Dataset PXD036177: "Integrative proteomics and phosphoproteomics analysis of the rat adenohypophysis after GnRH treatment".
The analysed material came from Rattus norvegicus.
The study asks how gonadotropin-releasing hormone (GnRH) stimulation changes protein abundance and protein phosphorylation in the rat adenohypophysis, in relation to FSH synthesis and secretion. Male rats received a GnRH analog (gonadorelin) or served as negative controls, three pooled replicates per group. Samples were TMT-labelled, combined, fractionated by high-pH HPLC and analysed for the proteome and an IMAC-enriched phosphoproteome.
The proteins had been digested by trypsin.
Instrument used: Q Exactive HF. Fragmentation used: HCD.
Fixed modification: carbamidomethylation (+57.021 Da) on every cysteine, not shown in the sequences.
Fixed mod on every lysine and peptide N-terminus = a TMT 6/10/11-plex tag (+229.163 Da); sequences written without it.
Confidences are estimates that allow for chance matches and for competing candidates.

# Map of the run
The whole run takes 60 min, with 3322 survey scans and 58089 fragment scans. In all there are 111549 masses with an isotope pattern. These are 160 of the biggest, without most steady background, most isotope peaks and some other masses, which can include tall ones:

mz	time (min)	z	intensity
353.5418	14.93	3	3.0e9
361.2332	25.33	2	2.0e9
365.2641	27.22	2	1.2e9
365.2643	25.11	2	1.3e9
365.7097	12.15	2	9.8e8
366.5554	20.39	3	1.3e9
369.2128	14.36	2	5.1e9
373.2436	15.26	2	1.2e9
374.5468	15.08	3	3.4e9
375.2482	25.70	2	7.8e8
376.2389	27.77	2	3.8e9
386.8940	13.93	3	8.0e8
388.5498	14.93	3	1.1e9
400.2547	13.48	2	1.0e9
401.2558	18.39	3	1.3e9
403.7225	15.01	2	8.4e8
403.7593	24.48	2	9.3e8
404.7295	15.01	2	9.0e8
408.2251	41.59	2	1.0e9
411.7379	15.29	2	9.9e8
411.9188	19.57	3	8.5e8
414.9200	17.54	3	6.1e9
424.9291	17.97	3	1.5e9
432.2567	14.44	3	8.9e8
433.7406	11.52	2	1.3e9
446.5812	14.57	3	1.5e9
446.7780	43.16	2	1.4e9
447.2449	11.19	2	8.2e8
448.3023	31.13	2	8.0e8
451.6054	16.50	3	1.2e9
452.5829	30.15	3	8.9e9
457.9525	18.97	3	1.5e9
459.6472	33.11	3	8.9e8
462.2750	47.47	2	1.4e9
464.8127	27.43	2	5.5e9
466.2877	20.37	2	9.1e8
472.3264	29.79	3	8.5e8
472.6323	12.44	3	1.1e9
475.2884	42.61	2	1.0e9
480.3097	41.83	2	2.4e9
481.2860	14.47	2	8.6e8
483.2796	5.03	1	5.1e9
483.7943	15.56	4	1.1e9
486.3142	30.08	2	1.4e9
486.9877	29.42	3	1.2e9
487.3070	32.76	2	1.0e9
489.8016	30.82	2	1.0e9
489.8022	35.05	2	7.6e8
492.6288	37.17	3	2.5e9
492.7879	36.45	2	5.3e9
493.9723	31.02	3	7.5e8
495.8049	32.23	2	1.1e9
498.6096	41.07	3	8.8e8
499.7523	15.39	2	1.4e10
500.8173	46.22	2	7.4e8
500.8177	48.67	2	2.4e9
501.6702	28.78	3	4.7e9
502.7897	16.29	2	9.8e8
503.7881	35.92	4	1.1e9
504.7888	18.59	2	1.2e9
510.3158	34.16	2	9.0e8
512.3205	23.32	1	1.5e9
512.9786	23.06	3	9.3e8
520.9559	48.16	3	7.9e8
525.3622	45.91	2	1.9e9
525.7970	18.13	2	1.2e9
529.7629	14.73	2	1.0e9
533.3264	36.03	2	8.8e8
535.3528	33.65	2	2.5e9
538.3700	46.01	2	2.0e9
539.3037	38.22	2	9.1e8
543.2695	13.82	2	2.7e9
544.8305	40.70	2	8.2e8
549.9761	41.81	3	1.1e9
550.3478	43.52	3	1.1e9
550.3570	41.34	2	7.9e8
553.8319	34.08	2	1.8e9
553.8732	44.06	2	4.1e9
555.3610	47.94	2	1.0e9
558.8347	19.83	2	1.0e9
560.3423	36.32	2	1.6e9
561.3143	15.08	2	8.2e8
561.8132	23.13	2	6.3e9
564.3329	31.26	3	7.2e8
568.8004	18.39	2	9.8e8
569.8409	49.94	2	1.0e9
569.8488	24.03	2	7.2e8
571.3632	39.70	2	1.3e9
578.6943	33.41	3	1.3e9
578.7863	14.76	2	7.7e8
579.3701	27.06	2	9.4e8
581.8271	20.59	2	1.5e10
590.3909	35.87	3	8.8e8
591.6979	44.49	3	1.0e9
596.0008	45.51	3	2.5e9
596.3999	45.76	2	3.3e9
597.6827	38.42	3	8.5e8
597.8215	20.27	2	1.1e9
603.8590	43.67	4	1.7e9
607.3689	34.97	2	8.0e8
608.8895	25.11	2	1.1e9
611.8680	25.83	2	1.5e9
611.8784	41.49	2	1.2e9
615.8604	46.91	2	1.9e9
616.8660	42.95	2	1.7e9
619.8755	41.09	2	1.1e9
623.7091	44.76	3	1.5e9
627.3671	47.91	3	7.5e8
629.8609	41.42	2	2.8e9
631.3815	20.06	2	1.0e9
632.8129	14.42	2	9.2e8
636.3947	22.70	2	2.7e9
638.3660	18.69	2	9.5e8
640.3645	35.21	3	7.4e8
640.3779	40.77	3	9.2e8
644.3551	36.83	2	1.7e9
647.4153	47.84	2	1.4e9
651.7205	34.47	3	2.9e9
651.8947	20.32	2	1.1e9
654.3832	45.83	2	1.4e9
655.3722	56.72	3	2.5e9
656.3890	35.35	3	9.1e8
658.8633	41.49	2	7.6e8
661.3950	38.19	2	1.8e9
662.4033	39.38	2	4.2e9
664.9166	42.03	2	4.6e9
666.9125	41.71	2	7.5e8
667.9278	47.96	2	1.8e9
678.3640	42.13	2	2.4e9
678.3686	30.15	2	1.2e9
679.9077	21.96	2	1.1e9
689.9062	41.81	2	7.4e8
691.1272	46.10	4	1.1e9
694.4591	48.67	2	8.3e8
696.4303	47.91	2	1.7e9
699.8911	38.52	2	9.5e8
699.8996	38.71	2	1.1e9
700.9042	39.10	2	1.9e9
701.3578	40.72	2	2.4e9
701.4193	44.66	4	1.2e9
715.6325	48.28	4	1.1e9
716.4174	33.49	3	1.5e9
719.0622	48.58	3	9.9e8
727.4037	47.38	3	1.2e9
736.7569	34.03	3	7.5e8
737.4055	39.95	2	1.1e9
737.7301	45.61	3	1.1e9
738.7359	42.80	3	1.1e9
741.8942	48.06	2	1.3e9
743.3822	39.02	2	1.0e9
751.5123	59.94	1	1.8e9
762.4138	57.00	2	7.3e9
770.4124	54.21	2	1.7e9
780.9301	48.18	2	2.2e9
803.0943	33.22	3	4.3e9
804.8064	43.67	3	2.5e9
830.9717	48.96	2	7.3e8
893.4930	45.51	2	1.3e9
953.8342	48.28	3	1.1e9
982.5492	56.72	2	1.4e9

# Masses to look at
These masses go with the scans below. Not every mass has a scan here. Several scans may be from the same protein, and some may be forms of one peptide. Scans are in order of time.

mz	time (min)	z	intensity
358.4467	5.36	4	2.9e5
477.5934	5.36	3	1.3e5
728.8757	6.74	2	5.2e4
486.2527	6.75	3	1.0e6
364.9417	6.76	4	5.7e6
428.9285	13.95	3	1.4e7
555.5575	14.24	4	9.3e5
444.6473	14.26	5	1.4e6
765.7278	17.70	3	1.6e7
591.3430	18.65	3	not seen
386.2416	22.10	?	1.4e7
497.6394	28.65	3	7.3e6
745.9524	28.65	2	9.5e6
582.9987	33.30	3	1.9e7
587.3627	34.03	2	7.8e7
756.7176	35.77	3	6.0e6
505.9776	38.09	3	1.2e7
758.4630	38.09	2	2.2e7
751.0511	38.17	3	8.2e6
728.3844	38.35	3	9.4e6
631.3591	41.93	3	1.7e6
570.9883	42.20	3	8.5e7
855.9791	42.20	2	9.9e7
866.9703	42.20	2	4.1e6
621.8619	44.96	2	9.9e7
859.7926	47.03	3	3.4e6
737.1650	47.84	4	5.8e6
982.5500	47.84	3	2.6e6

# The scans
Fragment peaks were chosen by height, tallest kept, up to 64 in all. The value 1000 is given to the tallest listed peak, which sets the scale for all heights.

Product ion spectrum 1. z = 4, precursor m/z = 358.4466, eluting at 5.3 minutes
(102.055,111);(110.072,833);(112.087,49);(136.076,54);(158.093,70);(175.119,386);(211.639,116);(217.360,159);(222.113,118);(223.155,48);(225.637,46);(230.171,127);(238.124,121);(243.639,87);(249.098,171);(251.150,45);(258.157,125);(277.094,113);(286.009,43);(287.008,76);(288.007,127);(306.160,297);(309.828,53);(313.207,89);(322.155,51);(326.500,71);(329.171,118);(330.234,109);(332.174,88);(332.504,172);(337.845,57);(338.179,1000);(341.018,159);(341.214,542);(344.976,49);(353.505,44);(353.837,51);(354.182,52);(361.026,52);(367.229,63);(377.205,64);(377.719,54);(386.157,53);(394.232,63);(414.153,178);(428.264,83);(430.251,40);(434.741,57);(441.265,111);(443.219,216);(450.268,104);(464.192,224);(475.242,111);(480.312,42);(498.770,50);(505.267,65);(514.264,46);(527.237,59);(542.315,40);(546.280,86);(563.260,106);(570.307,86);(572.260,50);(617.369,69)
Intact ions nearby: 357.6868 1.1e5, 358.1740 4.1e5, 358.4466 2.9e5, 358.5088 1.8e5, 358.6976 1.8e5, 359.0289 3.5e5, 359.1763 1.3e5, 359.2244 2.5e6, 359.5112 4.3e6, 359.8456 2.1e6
Fragment ions: 175.119 [y1 +R]; 322.155 [y2 +M[+15.9949]]; 367.229 [b1 +H]; 480.312 [b2 +L]; 617.369 [b3 +H]; 377.719 [b4++ +H]; 434.741 [b5++ +N]; 498.770 [b7++ +AG]; 158.093 [y1-NH3]; 258.157 [y2-CH4SO]; 428.264 [y4-CH4SO]; 110.072 [immonium H]; 112.087 [immonium R-NH3]; 230.171 [tag ion]
Candidates:
- HLHHNAGIM[+15.9949]R (confidence 0.99)

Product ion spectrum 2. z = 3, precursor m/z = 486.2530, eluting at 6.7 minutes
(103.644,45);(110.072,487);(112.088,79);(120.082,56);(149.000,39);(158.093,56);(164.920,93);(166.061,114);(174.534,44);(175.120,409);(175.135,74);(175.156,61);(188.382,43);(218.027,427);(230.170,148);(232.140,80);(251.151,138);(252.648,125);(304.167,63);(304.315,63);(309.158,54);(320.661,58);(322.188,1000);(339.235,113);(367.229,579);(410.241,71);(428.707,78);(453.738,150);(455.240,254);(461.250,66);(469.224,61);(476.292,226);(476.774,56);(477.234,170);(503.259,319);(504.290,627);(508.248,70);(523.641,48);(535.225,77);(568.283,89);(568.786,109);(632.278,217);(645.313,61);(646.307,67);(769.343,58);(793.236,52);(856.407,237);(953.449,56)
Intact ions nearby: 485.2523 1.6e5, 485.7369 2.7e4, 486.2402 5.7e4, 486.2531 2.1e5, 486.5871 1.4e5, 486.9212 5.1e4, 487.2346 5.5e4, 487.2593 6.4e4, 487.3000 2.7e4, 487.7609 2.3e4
Fragment ions: 175.120 [y1 +R]; 322.188 [y2 +F]; 508.248 [y4 +AD]; 645.313 [y5 +H]; 856.407 [y7 +PN]; 428.707 [y7++]; 953.449 [y8 +P]; 477.234 [y8++]; 367.229 [b1 +H]; 504.290 [b2 +H]; 252.648 [b2++]; 568.283 [b8++]; 158.093 [y1-NH3]; 339.235 [a1]; 476.292 [a2]; 309.158 [PPN internal]; 535.225 [PNHAD internal]; 632.278 [PPNHAD internal]; 110.072 [immonium H]; 112.088 [immonium R-NH3]; 120.082 [immonium F]; 230.170 [tag ion]; 568.786 [b8++ M+1]
Candidates:
- HHPPNHADFR (confidence 0.99)

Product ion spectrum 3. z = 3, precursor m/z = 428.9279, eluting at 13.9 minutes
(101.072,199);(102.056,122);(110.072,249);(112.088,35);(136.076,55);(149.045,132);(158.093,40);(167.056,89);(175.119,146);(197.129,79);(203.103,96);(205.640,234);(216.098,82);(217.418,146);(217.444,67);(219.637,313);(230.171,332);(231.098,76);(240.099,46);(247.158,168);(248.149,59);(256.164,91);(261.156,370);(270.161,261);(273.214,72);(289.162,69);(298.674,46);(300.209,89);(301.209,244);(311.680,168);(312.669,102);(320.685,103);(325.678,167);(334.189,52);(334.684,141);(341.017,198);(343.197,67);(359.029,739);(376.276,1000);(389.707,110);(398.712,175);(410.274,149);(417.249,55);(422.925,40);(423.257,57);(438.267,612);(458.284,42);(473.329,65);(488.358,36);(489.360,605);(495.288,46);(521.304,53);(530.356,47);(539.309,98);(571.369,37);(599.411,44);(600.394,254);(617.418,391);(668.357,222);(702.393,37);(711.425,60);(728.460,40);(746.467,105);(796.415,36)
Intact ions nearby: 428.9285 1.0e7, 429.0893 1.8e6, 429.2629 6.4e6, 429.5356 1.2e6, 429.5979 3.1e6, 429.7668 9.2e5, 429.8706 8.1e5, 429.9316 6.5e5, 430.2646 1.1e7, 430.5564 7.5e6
Fragment ions: 376.276 [y1 +K]; 489.360 [y2 +L]; 617.418 [y3 +Q]; 746.467 [y4 +E]; 301.209 [b1 +A]; 438.267 [b2 +H]; 219.637 [b2++]; 539.309 [b3 +T]; 270.161 [b3++]; 668.357 [b4 +E]; 334.684 [b4++]; 796.415 [b5 +Q]; 398.712 [b5++]; 599.411 [y3-H2O]; 600.394 [y3-NH3]; 521.304 [b3-H2O]; 261.156 [b3-H2O++]; 325.678 [b4-H2O++]; 389.707 [b5-H2O++]; 273.214 [a1]; 410.274 [a2]; 422.925 [precursor-H2O+++]; 423.257 [precursor-NH3+++]; 203.103 [TE-CO internal]; 231.098 [TE internal]; 101.072 [immonium Q]; 102.056 [immonium E]; 110.072 [immonium H]; 230.171 [tag ion]
Candidates:
- AHTEQLK (confidence 0.99)

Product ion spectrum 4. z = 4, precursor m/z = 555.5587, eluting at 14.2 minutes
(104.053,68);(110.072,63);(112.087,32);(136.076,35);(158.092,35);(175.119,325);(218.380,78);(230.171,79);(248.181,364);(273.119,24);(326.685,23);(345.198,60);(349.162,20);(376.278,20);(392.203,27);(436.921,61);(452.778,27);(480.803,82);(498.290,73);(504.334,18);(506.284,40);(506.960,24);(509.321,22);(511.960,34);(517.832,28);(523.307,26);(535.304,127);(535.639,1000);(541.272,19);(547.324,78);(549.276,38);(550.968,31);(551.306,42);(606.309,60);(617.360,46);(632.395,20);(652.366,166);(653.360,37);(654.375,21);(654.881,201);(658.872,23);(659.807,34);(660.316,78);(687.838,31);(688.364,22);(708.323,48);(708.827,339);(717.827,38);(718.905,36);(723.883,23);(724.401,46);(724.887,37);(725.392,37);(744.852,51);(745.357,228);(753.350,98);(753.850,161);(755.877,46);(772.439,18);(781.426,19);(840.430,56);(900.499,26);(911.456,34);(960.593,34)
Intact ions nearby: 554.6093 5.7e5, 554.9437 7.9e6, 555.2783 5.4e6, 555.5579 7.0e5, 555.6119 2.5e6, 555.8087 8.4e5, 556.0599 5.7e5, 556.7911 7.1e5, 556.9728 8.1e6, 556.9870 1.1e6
Fragment ions: 175.119 [y1 +R]; 506.284 [y4 +PPH]; 960.593 [y6 +PK]; 480.803 [y6++]; 654.881 [y10++]; 436.921 [y10+++]; 718.905 [y12++ +GA]; 498.290 [b4]; 652.366 [b6 +PG]; 840.430 [b8 +MG]; 911.456 [b9 +A]; 158.092 [y1-NH3]; 392.203 [y3-NH3]; 551.306 [precursor-NH3++++]; 349.162 [PGGH internal]; 104.053 [immonium M]; 110.072 [immonium H]; 112.087 [immonium R-NH3]; 230.171 [tag ion]
Candidates:
- PGGGPGMGAPGGHPKPPHR (confidence 0.90)

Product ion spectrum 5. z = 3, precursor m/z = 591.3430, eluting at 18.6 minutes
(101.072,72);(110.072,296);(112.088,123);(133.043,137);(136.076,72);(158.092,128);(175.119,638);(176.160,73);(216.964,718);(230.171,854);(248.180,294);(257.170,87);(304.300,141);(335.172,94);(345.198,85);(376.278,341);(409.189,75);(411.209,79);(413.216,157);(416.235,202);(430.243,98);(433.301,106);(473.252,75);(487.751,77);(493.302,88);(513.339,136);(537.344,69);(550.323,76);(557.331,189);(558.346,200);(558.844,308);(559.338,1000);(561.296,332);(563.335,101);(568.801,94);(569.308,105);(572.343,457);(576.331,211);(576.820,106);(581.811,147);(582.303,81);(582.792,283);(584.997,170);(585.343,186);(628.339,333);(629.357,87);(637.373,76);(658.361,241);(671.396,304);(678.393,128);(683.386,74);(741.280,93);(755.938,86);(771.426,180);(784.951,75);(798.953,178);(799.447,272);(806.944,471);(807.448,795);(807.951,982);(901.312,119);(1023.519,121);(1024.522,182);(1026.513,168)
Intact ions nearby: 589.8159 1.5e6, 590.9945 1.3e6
Fragment ions: 175.119 [y1 +R]; 430.243 [y4 +PAS]; 628.339 [y6 +PT]; 493.302 [y7++ +K]; 557.331 [y8++ +Q]; 678.393 [y10++ +IE]; 416.235 [b2 +GE]; 658.361 [b4 +IE]; 572.343 [b6++ +QK]; 671.396 [b8++ +PT]; 798.953 [b11++ +PAS]; 158.092 [y1-NH3]; 413.216 [y4-NH3]; 563.335 [b6-H2O++]; 584.997 [precursor-H2O+++]; 101.072 [immonium Q]; 112.088 [immonium R-NH3]; 230.171 [tag ion]
Candidates:
- GEIEQKPTPASR selected as M+1 (confidence 0.99)

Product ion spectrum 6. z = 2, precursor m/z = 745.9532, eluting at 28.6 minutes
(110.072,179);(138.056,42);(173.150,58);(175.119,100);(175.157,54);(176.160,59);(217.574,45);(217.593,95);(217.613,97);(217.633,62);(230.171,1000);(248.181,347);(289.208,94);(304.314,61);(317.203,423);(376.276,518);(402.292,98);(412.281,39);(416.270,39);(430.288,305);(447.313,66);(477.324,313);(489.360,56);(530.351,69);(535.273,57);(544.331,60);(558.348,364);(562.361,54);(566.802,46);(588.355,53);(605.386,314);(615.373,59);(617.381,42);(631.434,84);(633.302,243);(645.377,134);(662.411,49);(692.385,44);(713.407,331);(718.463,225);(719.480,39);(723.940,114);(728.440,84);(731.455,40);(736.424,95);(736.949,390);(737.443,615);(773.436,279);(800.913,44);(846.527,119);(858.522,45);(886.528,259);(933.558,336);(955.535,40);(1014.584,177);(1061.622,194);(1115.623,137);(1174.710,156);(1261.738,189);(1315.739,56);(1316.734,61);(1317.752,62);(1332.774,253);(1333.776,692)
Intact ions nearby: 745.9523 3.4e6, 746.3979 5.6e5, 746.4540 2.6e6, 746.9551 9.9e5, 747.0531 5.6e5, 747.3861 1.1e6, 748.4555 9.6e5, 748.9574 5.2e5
Fragment ions: 376.276 [y1 +K]; 477.324 [y2 +T]; 605.386 [y3 +Q]; 718.463 [y4 +L]; 846.527 [y5 +Q]; 933.558 [y6 +S]; 1061.622 [y7 +Q]; 1174.710 [y8 +L]; 317.203 [b1 +S]; 430.288 [b2 +L]; 558.348 [b3 +Q]; 645.377 [b4 +S]; 773.436 [b5 +Q]; 886.528 [b6 +L]; 1014.584 [b7 +Q]; 1115.623 [b8 +T]; 588.355 [y3-NH3]; 412.281 [b2-H2O]; 289.208 [a1]; 402.292 [a2]; 530.351 [a3]; 617.381 [a4]; 858.522 [a6]; 736.949 [precursor-H2O++]; 737.443 [precursor-NH3++]; 230.171 [tag ion]
Candidates:
- SLQSQLQTK (confidence 0.99)

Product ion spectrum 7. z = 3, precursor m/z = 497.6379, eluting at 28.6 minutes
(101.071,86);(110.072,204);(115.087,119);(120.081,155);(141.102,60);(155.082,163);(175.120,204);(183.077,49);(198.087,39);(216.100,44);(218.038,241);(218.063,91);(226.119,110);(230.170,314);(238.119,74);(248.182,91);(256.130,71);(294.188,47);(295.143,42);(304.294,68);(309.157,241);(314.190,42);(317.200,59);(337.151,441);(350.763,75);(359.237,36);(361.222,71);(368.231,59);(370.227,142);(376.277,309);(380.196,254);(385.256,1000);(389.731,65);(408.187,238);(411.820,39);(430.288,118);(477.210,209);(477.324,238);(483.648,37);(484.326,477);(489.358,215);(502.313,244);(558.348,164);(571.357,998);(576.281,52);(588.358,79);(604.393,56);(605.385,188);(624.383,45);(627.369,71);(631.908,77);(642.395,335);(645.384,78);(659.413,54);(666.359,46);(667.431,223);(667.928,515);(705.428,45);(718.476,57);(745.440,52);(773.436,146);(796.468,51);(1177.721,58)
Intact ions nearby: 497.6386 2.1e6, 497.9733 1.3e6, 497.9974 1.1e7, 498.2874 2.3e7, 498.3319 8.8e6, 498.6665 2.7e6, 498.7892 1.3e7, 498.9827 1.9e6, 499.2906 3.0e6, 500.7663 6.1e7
Same neutral mass as scan 6, at another charge and at about the same time. Shared peaks include that scan's b2, b3, b4, b5, y1, y2, y3 and y4.
Fragment ions: 376.277 [y1 +K]; 477.324 [y2 +T]; 605.385 [y3 +Q]; 718.476 [y4 +L]; 317.200 [b1 +S]; 430.288 [b2 +L]; 558.348 [b3 +Q]; 645.384 [b4 +S]; 773.436 [b5 +Q]; 588.358 [y3-NH3]; 294.188 [y3-H2O++]; 627.369 [b4-H2O]; 745.440 [a5]; 101.071 [immonium Q]; 230.170 [tag ion]
Candidates:
- SLQSQLQTK (confidence 0.99)

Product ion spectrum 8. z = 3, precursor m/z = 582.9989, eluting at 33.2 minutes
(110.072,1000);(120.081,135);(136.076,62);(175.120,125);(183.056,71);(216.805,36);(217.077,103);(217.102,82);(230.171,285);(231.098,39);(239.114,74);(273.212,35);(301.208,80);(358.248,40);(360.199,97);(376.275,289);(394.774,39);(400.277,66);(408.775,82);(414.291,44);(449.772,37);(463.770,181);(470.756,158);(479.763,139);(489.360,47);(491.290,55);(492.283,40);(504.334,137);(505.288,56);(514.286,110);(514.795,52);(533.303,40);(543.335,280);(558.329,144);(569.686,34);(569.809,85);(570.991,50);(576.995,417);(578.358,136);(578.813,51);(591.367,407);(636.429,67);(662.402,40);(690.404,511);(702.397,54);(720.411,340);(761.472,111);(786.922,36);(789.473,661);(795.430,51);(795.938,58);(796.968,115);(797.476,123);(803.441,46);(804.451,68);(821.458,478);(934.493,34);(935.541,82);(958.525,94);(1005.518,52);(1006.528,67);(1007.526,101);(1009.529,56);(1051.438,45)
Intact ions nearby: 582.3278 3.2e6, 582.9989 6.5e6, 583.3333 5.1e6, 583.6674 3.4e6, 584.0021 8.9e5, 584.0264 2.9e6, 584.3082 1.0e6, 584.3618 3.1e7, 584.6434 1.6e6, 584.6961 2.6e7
Fragment ions: 376.275 [y1 +K]; 504.334 [y2 +Q]; 591.367 [y3 +S]; 720.411 [y4 +E]; 821.458 [y5 +T]; 958.525 [y6 +H]; 479.763 [y6++]; 301.208 [b1 +A]; 414.291 [b2 +L]; 543.335 [b3 +E]; 690.404 [b4 +F]; 789.473 [b5 +V]; 463.770 [b6++ +H]; 578.813 [b8++ +TE]; 702.397 [y4-H2O]; 803.441 [y5-H2O]; 470.756 [y6-H2O++]; 505.288 [b7-H2O++]; 569.809 [b8-H2O++]; 273.212 [a1]; 576.995 [precursor-H2O+++]; 231.098 [TE internal]; 239.114 [HT internal]; 110.072 [immonium H]; 120.081 [immonium F]; 230.171 [tag ion]
Candidates:
- ALEFVHTESQK (confidence 0.99)

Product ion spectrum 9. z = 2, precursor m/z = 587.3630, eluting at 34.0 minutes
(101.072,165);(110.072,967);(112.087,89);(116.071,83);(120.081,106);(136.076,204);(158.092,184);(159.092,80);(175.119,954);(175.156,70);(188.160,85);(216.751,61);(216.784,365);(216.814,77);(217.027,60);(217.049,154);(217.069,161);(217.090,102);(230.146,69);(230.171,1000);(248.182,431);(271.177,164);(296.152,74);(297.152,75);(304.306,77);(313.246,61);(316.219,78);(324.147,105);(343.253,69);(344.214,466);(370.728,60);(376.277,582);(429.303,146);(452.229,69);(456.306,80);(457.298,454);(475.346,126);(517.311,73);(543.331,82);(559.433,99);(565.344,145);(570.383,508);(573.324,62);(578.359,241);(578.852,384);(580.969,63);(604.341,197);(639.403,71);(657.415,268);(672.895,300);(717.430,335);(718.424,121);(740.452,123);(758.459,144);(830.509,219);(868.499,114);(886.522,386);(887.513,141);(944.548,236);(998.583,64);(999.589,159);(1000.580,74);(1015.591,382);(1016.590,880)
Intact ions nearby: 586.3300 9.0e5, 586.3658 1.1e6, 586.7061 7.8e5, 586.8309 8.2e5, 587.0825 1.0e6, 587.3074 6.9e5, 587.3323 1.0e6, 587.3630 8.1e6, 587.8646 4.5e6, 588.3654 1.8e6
Fragment ions: 175.119 [y1 +R]; 517.311 [y4 +TQL]; 604.341 [y5 +S]; 717.430 [y6 +L]; 830.509 [y7 +I]; 344.214 [b1 +N]; 457.298 [b2 +I]; 570.383 [b3 +L]; 657.415 [b4 +S]; 758.459 [b5 +T]; 886.522 [b6 +Q]; 158.092 [y1-NH3]; 271.177 [y2-NH3]; 639.403 [b4-H2O]; 740.452 [b5-H2O]; 316.219 [a1]; 429.303 [a2]; 578.359 [precursor-H2O++]; 578.852 [precursor-NH3++]; 101.072 [immonium Q]; 112.087 [immonium R-NH3]; 230.171 [tag ion]
Candidates:
- NILSTQLR (confidence 0.99)

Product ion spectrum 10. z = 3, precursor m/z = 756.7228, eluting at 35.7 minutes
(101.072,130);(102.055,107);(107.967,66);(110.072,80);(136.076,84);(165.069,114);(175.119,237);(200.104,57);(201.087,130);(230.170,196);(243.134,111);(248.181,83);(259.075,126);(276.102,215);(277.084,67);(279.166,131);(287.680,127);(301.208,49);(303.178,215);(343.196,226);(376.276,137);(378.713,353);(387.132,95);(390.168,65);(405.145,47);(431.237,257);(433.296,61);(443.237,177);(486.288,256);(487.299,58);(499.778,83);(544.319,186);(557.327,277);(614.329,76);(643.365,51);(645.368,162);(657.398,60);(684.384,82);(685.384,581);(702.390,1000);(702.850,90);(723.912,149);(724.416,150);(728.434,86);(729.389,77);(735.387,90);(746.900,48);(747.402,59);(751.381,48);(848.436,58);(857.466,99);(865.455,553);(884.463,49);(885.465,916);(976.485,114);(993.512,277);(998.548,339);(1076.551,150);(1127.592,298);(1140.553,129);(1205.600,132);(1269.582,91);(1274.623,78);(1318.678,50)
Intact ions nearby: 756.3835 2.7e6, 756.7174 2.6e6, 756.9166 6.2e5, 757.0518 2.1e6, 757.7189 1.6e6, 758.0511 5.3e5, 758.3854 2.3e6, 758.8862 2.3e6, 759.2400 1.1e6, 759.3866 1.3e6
Fragment ions: 175.119 [y1 +R]; 303.178 [y2 +Q]; 431.237 [y3 +Q]; 544.319 [y4 +L]; 645.368 [y5 +T]; 702.390 [y6 +G]; 865.455 [y7 +Y]; 993.512 [y8 +Q]; 1140.553 [y9 +M[+15.9949]]; 1269.582 [y10 +E]; 301.208 [b1 +A]; 486.288 [b3 +GQ]; 557.327 [b4 +A]; 685.384 [b5 +Q]; 885.465 [b7 +AE]; 998.548 [b8 +L]; 1127.592 [b9 +E]; 1274.623 [b10 +M[+15.9949]]; 684.384 [y6-H2O]; 848.436 [y7-NH3]; 976.485 [y8-NH3]; 1076.551 [y9-CH4SO]; 1205.600 [y10-CH4SO]; 1318.678 [y11-CH4SO]; 857.466 [a7]; 200.104 [QA internal]; 201.087 [AE internal]; 243.134 [EL internal]; 259.075 [EM[+15.9949]-H2O internal]; 276.102 [M[+15.9949]Q internal]; 277.084 [EM[+15.9949] internal]; 343.196 [TLQ internal]; 387.132 [EM[+15.9949]Q-H2O internal]; 390.168 [LEM[+15.9949] internal]; 405.145 [EM[+15.9949]Q internal]; 101.072 [immonium Q]; 102.055 [immonium E]; 136.076 [immonium Y]; 230.170 [tag ion]
Candidates:
- AGQAQAELEM[+15.9949]QYGTLQQR selected as M+1 (confidence 0.90)

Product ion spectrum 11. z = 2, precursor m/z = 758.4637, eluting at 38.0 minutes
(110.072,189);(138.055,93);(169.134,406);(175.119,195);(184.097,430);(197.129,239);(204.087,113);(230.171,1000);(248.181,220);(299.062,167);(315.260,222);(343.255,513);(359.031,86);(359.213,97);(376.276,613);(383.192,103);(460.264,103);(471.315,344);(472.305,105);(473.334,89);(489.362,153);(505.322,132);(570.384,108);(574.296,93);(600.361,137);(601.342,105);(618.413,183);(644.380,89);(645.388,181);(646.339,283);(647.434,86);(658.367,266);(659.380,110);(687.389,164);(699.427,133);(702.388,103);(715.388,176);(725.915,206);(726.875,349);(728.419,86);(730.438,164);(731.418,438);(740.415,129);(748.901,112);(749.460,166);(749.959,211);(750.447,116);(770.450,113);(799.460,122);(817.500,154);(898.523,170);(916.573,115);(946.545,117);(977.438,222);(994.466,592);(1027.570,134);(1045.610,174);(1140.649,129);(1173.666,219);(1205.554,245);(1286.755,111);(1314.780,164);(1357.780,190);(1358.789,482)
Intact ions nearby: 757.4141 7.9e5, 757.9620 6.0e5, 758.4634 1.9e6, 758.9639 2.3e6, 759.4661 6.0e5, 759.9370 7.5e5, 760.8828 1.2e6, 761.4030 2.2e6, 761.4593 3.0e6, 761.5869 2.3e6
Fragment ions: 376.276 [y1 +K]; 489.362 [y2 +L]; 817.500 [y5 +AQE]; 946.545 [y6 +E]; 1045.610 [y7 +V]; 1173.666 [y8 +Q]; 343.255 [b1 +L]; 471.315 [b2 +Q]; 570.384 [b3 +V]; 699.427 [b4 +E]; 898.523 [b6 +AQ]; 1027.570 [b7 +E]; 1140.649 [b8 +L]; 315.260 [a1]; 749.460 [precursor-H2O++]; 749.959 [precursor-NH3++]; 230.171 [tag ion]
Candidates:
- LQVEAQELK (confidence 0.99)

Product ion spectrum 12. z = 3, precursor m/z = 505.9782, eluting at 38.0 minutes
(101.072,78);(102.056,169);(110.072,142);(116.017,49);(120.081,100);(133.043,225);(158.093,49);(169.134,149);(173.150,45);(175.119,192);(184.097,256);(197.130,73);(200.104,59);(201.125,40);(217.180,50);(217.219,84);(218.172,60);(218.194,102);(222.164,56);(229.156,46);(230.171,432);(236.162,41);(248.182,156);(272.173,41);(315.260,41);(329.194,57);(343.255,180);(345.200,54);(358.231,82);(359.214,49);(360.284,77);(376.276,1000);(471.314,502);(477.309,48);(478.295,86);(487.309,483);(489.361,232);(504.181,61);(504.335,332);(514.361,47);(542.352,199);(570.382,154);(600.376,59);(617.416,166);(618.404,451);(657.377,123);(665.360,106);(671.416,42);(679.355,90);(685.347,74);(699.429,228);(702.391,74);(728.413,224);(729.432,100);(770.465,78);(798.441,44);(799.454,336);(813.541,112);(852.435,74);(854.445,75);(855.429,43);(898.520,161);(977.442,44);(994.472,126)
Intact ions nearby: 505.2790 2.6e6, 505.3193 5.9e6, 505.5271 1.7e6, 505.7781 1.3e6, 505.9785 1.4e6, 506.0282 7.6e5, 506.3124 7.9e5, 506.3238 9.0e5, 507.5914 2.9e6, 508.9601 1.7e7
The same neutral mass as scan 11, at another charge and at about the same time. Recurring here: that scan's b1, b2, b3, b4, b6, y1 and y2.
Fragment ions: 376.276 [y1 +K]; 489.361 [y2 +L]; 618.404 [y3 +E]; 343.255 [b1 +L]; 471.314 [b2 +Q]; 570.382 [b3 +V]; 699.429 [b4 +E]; 770.465 [b5 +A]; 898.520 [b6 +Q]; 729.432 [y4-NH3]; 315.260 [a1]; 101.072 [immonium Q]; 102.056 [immonium E]; 230.171 [tag ion]
Candidates:
- LQVEAQELK (confidence 0.99)

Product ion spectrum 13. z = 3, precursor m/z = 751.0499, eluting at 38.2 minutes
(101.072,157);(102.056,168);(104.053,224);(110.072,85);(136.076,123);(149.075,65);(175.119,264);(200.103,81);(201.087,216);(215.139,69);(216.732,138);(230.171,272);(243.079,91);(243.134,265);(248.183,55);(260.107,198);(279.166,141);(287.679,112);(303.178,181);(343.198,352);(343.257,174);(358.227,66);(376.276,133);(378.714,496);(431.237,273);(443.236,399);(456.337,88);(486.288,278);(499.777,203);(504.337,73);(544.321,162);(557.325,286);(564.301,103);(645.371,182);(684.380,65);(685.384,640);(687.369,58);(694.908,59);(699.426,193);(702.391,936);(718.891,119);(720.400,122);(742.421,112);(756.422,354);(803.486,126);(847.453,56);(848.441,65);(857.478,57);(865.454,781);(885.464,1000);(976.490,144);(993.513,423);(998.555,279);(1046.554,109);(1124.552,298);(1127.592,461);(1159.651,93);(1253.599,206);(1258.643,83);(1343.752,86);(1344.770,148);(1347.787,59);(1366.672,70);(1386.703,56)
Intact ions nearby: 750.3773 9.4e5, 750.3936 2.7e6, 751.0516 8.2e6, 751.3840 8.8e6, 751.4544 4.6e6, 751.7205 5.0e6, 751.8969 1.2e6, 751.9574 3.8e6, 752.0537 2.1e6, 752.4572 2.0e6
Fragment ions: 175.119 [y1 +R]; 303.178 [y2 +Q]; 431.237 [y3 +Q]; 544.321 [y4 +L]; 645.371 [y5 +T]; 702.391 [y6 +G]; 865.454 [y7 +Y]; 993.513 [y8 +Q]; 1124.552 [y9 +M]; 1253.599 [y10 +E]; 1366.672 [y11 +L]; 358.227 [b2 +AG]; 486.288 [b3 +Q]; 557.325 [b4 +A]; 685.384 [b5 +Q]; 756.422 [b6 +A]; 885.464 [b7 +E]; 998.555 [b8 +L]; 1127.592 [b9 +E]; 1258.643 [b10 +M]; 1386.703 [b11 +Q]; 684.380 [y6-H2O]; 976.490 [y8-NH3]; 200.103 [QA internal]; 201.087 [AE internal]; 215.139 [TL internal]; 243.134 [EL internal]; 260.107 [MQ internal]; 343.198 [TLQ internal]; 101.072 [immonium Q]; 102.056 [immonium E]; 104.053 [immonium M]; 136.076 [immonium Y]; 230.171 [tag ion]
Candidates:
- AGQAQAELEMQYGTLQQR (confidence 0.99)

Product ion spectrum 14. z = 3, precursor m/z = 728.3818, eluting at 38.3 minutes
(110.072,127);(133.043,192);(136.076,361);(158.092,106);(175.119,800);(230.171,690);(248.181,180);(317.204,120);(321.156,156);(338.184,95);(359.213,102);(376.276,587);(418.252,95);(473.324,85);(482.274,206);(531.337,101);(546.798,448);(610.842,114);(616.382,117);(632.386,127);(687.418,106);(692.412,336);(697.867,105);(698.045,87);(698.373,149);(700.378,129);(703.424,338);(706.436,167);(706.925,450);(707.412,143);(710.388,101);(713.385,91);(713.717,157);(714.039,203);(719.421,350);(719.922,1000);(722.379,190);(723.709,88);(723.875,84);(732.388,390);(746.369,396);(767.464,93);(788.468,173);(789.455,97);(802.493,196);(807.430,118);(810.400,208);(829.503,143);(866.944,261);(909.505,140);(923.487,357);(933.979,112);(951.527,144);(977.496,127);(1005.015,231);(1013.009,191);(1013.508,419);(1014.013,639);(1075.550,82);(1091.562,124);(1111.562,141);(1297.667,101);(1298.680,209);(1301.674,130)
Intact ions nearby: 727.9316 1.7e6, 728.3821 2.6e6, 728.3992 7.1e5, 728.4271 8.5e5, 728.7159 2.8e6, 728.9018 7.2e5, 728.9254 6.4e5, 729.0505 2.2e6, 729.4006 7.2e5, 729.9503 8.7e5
Fragment ions: 175.119 [y1 +R]; 338.184 [y2 +Y]; 692.412 [y5 +QLL]; 807.430 [y6 +D]; 482.274 [y7++ +R]; 546.798 [y8++ +E]; 933.979 [y15++]; 317.204 [b1 +S]; 418.252 [b2 +T]; 531.337 [b3 +L]; 632.386 [b4 +T]; 703.424 [b5 +A]; 802.493 [b6 +V]; 1091.562 [b8 +CE]; 746.369 [b11++ +ERD]; 810.400 [b12++ +Q]; 866.944 [b13++ +L]; 923.487 [b14++ +L]; 1005.015 [b15++ +Y]; 158.092 [y1-NH3]; 321.156 [y2-NH3]; 1075.550 [y8-NH3]; 722.379 [precursor-H2O+++]; 133.043 [immonium C(cam)]; 136.076 [immonium Y]; 230.171 [tag ion]
Candidates:
- STLTAVCEERDQLLYR (confidence 0.99)

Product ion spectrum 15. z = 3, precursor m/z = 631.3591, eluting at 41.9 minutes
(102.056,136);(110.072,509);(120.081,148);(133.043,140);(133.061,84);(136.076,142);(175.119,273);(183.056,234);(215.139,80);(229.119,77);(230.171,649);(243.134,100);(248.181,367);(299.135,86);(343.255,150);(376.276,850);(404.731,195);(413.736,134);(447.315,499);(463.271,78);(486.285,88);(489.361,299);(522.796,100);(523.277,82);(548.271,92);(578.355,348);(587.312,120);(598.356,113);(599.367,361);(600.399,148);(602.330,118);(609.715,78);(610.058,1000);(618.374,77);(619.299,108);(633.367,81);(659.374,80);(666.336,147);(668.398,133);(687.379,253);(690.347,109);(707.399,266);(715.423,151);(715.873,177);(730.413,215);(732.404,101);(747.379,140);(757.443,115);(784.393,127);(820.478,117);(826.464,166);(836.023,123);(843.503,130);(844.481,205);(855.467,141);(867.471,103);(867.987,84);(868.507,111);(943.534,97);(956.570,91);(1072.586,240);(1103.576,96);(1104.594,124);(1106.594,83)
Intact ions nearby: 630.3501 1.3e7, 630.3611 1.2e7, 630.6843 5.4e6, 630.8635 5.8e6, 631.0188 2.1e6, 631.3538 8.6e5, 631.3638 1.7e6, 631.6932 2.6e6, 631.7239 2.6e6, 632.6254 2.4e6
Fragment ions: 376.276 [y1 +K]; 447.315 [y2 +A]; 578.355 [y3 +M]; 707.399 [y4 +E]; 820.478 [y5 +L]; 486.285 [b2 +QQ]; 599.367 [b3 +L]; 757.443 [b5 +GT]; 844.481 [b6 +S]; 943.534 [b7 +V]; 1072.586 [b8 +E]; 826.464 [b6-H2O]; 102.056 [immonium E]; 230.171 [tag ion]
Candidates:
- QQLGTSVELEMAK (confidence 0.99)

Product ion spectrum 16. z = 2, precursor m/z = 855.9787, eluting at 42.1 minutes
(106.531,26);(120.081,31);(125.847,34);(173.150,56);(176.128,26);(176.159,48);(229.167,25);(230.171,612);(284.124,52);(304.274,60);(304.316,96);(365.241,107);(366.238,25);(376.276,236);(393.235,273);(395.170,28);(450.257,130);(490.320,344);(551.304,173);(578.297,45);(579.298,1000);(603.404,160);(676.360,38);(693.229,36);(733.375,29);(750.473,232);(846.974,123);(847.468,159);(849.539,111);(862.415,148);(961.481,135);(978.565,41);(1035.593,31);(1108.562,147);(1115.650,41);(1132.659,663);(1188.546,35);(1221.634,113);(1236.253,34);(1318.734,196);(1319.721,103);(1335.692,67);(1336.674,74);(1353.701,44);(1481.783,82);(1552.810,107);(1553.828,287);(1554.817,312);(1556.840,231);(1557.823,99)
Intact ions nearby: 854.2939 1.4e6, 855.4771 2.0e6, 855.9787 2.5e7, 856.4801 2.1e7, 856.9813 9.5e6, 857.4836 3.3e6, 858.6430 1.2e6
Fragment ions: 376.276 [y1 +K]; 490.320 [y2 +N]; 603.404 [y3 +I]; 750.473 [y4 +F]; 849.539 [y5 +V]; 1035.593 [y7 +GE]; 1132.659 [y8 +P]; 1318.734 [y10 +GE]; 393.235 [b1 +Y]; 450.257 [b2 +G]; 579.298 [b3 +E]; 676.360 [b4 +P]; 733.375 [b5 +G]; 862.415 [b6 +E]; 961.481 [b7 +V]; 1108.562 [b8 +F]; 1221.634 [b9 +I]; 1335.692 [b10 +N]; 1115.650 [y8-NH3]; 365.241 [a1]; 551.304 [a3]; 846.974 [precursor-H2O++]; 847.468 [precursor-NH3++]; 284.124 [GEP internal]; 120.081 [immonium F]; 230.171 [tag ion]
Candidates:
- YGEPGEVFINK (confidence 0.99)

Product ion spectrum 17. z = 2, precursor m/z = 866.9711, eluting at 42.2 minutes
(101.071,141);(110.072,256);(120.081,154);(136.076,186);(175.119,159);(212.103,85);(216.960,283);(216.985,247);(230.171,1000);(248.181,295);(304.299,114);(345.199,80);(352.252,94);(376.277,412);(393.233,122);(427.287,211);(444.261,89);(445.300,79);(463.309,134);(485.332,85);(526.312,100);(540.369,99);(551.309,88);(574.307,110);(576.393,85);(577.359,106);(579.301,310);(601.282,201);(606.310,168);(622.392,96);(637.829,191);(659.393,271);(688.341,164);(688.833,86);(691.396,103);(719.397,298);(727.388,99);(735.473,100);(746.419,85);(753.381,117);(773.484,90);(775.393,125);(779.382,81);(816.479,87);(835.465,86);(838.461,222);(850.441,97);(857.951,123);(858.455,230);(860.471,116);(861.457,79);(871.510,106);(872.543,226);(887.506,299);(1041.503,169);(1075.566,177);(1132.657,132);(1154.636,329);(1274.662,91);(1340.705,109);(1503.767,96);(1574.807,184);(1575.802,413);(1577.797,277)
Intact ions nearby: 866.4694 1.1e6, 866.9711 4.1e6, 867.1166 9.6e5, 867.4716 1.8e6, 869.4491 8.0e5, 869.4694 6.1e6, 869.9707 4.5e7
Fragment ions: no assignments
Candidates: none found

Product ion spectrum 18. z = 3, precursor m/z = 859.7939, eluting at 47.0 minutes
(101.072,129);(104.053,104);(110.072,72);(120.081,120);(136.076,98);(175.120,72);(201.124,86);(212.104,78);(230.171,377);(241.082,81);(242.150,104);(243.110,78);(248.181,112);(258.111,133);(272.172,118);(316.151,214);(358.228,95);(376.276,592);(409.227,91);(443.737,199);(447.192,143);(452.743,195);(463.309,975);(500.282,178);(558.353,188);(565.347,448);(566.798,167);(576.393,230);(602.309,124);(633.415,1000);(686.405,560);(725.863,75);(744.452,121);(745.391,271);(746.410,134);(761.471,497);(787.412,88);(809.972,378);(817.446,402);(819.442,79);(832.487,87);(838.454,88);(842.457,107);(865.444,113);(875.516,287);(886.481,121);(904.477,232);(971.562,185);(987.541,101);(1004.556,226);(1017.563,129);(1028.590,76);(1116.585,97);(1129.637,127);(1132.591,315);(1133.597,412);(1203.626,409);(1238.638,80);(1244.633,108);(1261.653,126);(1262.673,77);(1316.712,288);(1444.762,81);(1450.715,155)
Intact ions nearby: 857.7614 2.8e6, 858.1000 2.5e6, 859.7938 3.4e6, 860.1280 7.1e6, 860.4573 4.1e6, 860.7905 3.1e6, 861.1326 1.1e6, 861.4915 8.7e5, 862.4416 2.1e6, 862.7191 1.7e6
Fragment ions: 376.276 [y1 +K]; 463.309 [y2 +S]; 576.393 [y3 +L]; 633.415 [y4 +G]; 761.471 [y5 +Q]; 875.516 [y6 +N]; 1004.556 [y7 +E]; 1133.597 [y8 +E]; 1261.653 [y9 +Q]; 358.228 [b1 +Q]; 686.405 [b4 +SLQ]; 817.446 [b5 +M]; 904.477 [b6 +S]; 1017.563 [b7 +L]; 1132.591 [b8 +D]; 1203.626 [b9 +A]; 1316.712 [b10 +L]; 1444.762 [b11 +Q]; 744.452 [y5-NH3]; 987.541 [y7-NH3]; 1116.585 [y8-NH3]; 1244.633 [y9-NH3]; 201.124 [SL internal]; 242.150 [LQ internal]; 243.110 [NQ internal]; 258.111 [QE internal]; 316.151 [SLD internal]; 447.192 [MSLD internal]; 101.072 [immonium Q]; 104.053 [immonium M]; 230.171 [tag ion]
Candidates:
- QSLQMSLDALQEENQGLSK (confidence 0.99)

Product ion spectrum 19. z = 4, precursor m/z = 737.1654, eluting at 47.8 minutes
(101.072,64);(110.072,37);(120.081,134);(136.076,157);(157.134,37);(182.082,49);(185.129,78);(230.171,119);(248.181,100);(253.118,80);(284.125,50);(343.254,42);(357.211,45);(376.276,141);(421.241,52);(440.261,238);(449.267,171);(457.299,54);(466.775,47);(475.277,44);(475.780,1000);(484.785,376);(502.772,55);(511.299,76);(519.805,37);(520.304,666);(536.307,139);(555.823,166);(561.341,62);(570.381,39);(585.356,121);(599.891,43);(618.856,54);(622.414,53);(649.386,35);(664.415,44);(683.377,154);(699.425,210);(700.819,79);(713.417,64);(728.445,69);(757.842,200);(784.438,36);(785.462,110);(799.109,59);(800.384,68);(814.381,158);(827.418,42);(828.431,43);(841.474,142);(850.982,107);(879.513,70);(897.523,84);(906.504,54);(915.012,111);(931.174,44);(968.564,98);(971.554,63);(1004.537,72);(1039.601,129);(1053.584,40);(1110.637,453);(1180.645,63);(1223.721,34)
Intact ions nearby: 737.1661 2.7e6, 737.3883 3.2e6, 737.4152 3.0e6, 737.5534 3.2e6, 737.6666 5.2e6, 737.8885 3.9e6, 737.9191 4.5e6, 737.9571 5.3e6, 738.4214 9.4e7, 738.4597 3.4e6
Fragment ions: 376.276 [y1 +K]; 599.891 [y8++]; 664.415 [y9++ +E]; 728.445 [y10++ +Q]; 785.462 [y11++ +N]; 850.982 [y12++ +M]; 915.012 [y13++ +Q]; 971.554 [y14++ +L]; 457.299 [b2 +NL]; 585.356 [b3 +Q]; 713.417 [b4 +Q]; 841.474 [b5 +Q]; 1004.537 [b6 +Y]; 906.504 [y13-NH3++]; 101.072 [immonium Q]; 136.076 [immonium Y]; 230.171 [tag ion]
Candidates:
- NLQQQYLQMNQEITELRPLK (confidence 0.99)

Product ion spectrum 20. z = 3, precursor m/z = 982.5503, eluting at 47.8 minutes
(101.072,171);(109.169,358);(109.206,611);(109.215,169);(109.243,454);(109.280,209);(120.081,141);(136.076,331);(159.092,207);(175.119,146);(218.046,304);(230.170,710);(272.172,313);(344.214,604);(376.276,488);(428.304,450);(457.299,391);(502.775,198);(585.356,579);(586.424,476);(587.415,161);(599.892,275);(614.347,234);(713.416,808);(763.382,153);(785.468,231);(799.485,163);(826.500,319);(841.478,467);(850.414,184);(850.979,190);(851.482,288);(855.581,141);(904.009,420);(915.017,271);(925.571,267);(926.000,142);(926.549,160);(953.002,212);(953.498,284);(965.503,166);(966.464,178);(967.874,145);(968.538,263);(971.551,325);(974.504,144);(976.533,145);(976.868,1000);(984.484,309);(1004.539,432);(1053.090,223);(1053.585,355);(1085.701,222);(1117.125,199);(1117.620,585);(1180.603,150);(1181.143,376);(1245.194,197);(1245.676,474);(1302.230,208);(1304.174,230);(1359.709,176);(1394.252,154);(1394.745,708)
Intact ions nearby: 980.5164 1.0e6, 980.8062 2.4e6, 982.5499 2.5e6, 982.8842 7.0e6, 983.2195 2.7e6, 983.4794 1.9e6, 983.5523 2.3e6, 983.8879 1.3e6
Same neutral mass as scan 19, in a different charge state and at about the same time. The peaks in common include that scan's b5, b6, y1, y8++, y11++, y12++, y13++ and y14++.
Fragment ions: 376.276 [y1 +K]; 586.424 [y3 +PL]; 428.304 [y5++ +LR]; 1085.701 [y7 +TE]; 599.892 [y8++ +I]; 785.468 [y11++ +NQE]; 850.979 [y12++ +M]; 915.017 [y13++ +Q]; 971.551 [y14++ +L]; 1053.090 [y15++ +Y]; 1117.125 [y16++ +Q]; 1181.143 [y17++ +Q]; 1245.194 [y18++ +Q]; 344.214 [b1 +N]; 457.299 [b2 +L]; 585.356 [b3 +Q]; 713.416 [b4 +Q]; 841.478 [b5 +Q]; 1004.539 [b6 +Y]; 1117.620 [b7 +L]; 1245.676 [b8 +Q]; 1180.603 [b17++]; 1359.709 [b9-NH3]; 976.533 [precursor-H2O+++]; 976.868 [precursor-NH3+++]; 101.072 [immonium Q]; 136.076 [immonium Y]; 230.170 [tag ion]; 851.482 [y12++ M+1]; 1053.585 [y15++ M+1]
Candidates:
- NLQQQYLQMNQEITELRPLK (confidence 0.99)

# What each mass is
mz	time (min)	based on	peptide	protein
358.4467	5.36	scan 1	HLHHNAGIM[+15.9949]R	Golgb1
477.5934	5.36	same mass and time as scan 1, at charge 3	HLHHNAGIM[+15.9949]R	Golgb1
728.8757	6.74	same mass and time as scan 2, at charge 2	HHPPNHADFR	Farp1
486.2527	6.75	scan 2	HHPPNHADFR	Farp1
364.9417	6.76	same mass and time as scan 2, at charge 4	HHPPNHADFR	Farp1
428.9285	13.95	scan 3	AHTEQLK	Golgb1
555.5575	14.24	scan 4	PGGGPGMGAPGGHPKPPHR	Sfpq
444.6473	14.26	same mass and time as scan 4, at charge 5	PGGGPGMGAPGGHPKPPHR	Sfpq
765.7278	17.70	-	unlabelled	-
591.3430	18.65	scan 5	GEIEQKPTPASR selected as M+1	Farp1
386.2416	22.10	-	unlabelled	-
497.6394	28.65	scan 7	SLQSQLQTK	Golgb1
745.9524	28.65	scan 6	SLQSQLQTK	Golgb1
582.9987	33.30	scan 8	ALEFVHTESQK	Golgb1
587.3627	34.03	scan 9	NILSTQLR	Golgb1
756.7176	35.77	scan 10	AGQAQAELEM[+15.9949]QYGTLQQR selected as M+1	Golgb1
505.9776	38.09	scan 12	LQVEAQELK	Golgb1
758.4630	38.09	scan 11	LQVEAQELK	Golgb1
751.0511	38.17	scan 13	AGQAQAELEMQYGTLQQR	Golgb1
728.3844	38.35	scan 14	STLTAVCEERDQLLYR	Golgb1
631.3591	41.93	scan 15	QQLGTSVELEMAK	Tmod3
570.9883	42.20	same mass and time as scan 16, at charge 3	YGEPGEVFINK	Sfpq
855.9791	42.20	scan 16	YGEPGEVFINK	Sfpq
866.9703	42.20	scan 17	unlabelled	-
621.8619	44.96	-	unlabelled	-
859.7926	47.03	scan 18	QSLQMSLDALQEENQGLSK	Golgb1
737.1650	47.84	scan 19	NLQQQYLQMNQEITELRPLK	Golgb1
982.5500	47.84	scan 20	NLQQQYLQMNQEITELRPLK	Golgb1

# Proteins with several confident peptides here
- Scans 1, 3, 6, 7, 8, 9, 10, 11, 12, 13, 14, 18, 19 and 20: 10 peptides of Golgin B1 (Golgb1, G3V6A8). These scans cover residues 351-368, 729-744, 827-835, 1343-1349, 1738-1746, 2021-2031, 2561-2579, 2656-2665, 2868-2887 and 3031-3038 of its 3228 residues.
- Scans 2 and 5: 2 peptides of FERM, ARHGEF and pleckstrin domain-containing protein 1 (Farp1, F1LYQ8). These scans cover residues 2-13 and 706-715 of its 1049 residues.
- Scans 4 and 16: 2 peptides of Splicing factor proline and glutamine rich (Sfpq, A0ABZ3NND6). These scans cover residues 231-249 and 333-343 of its 720 residues.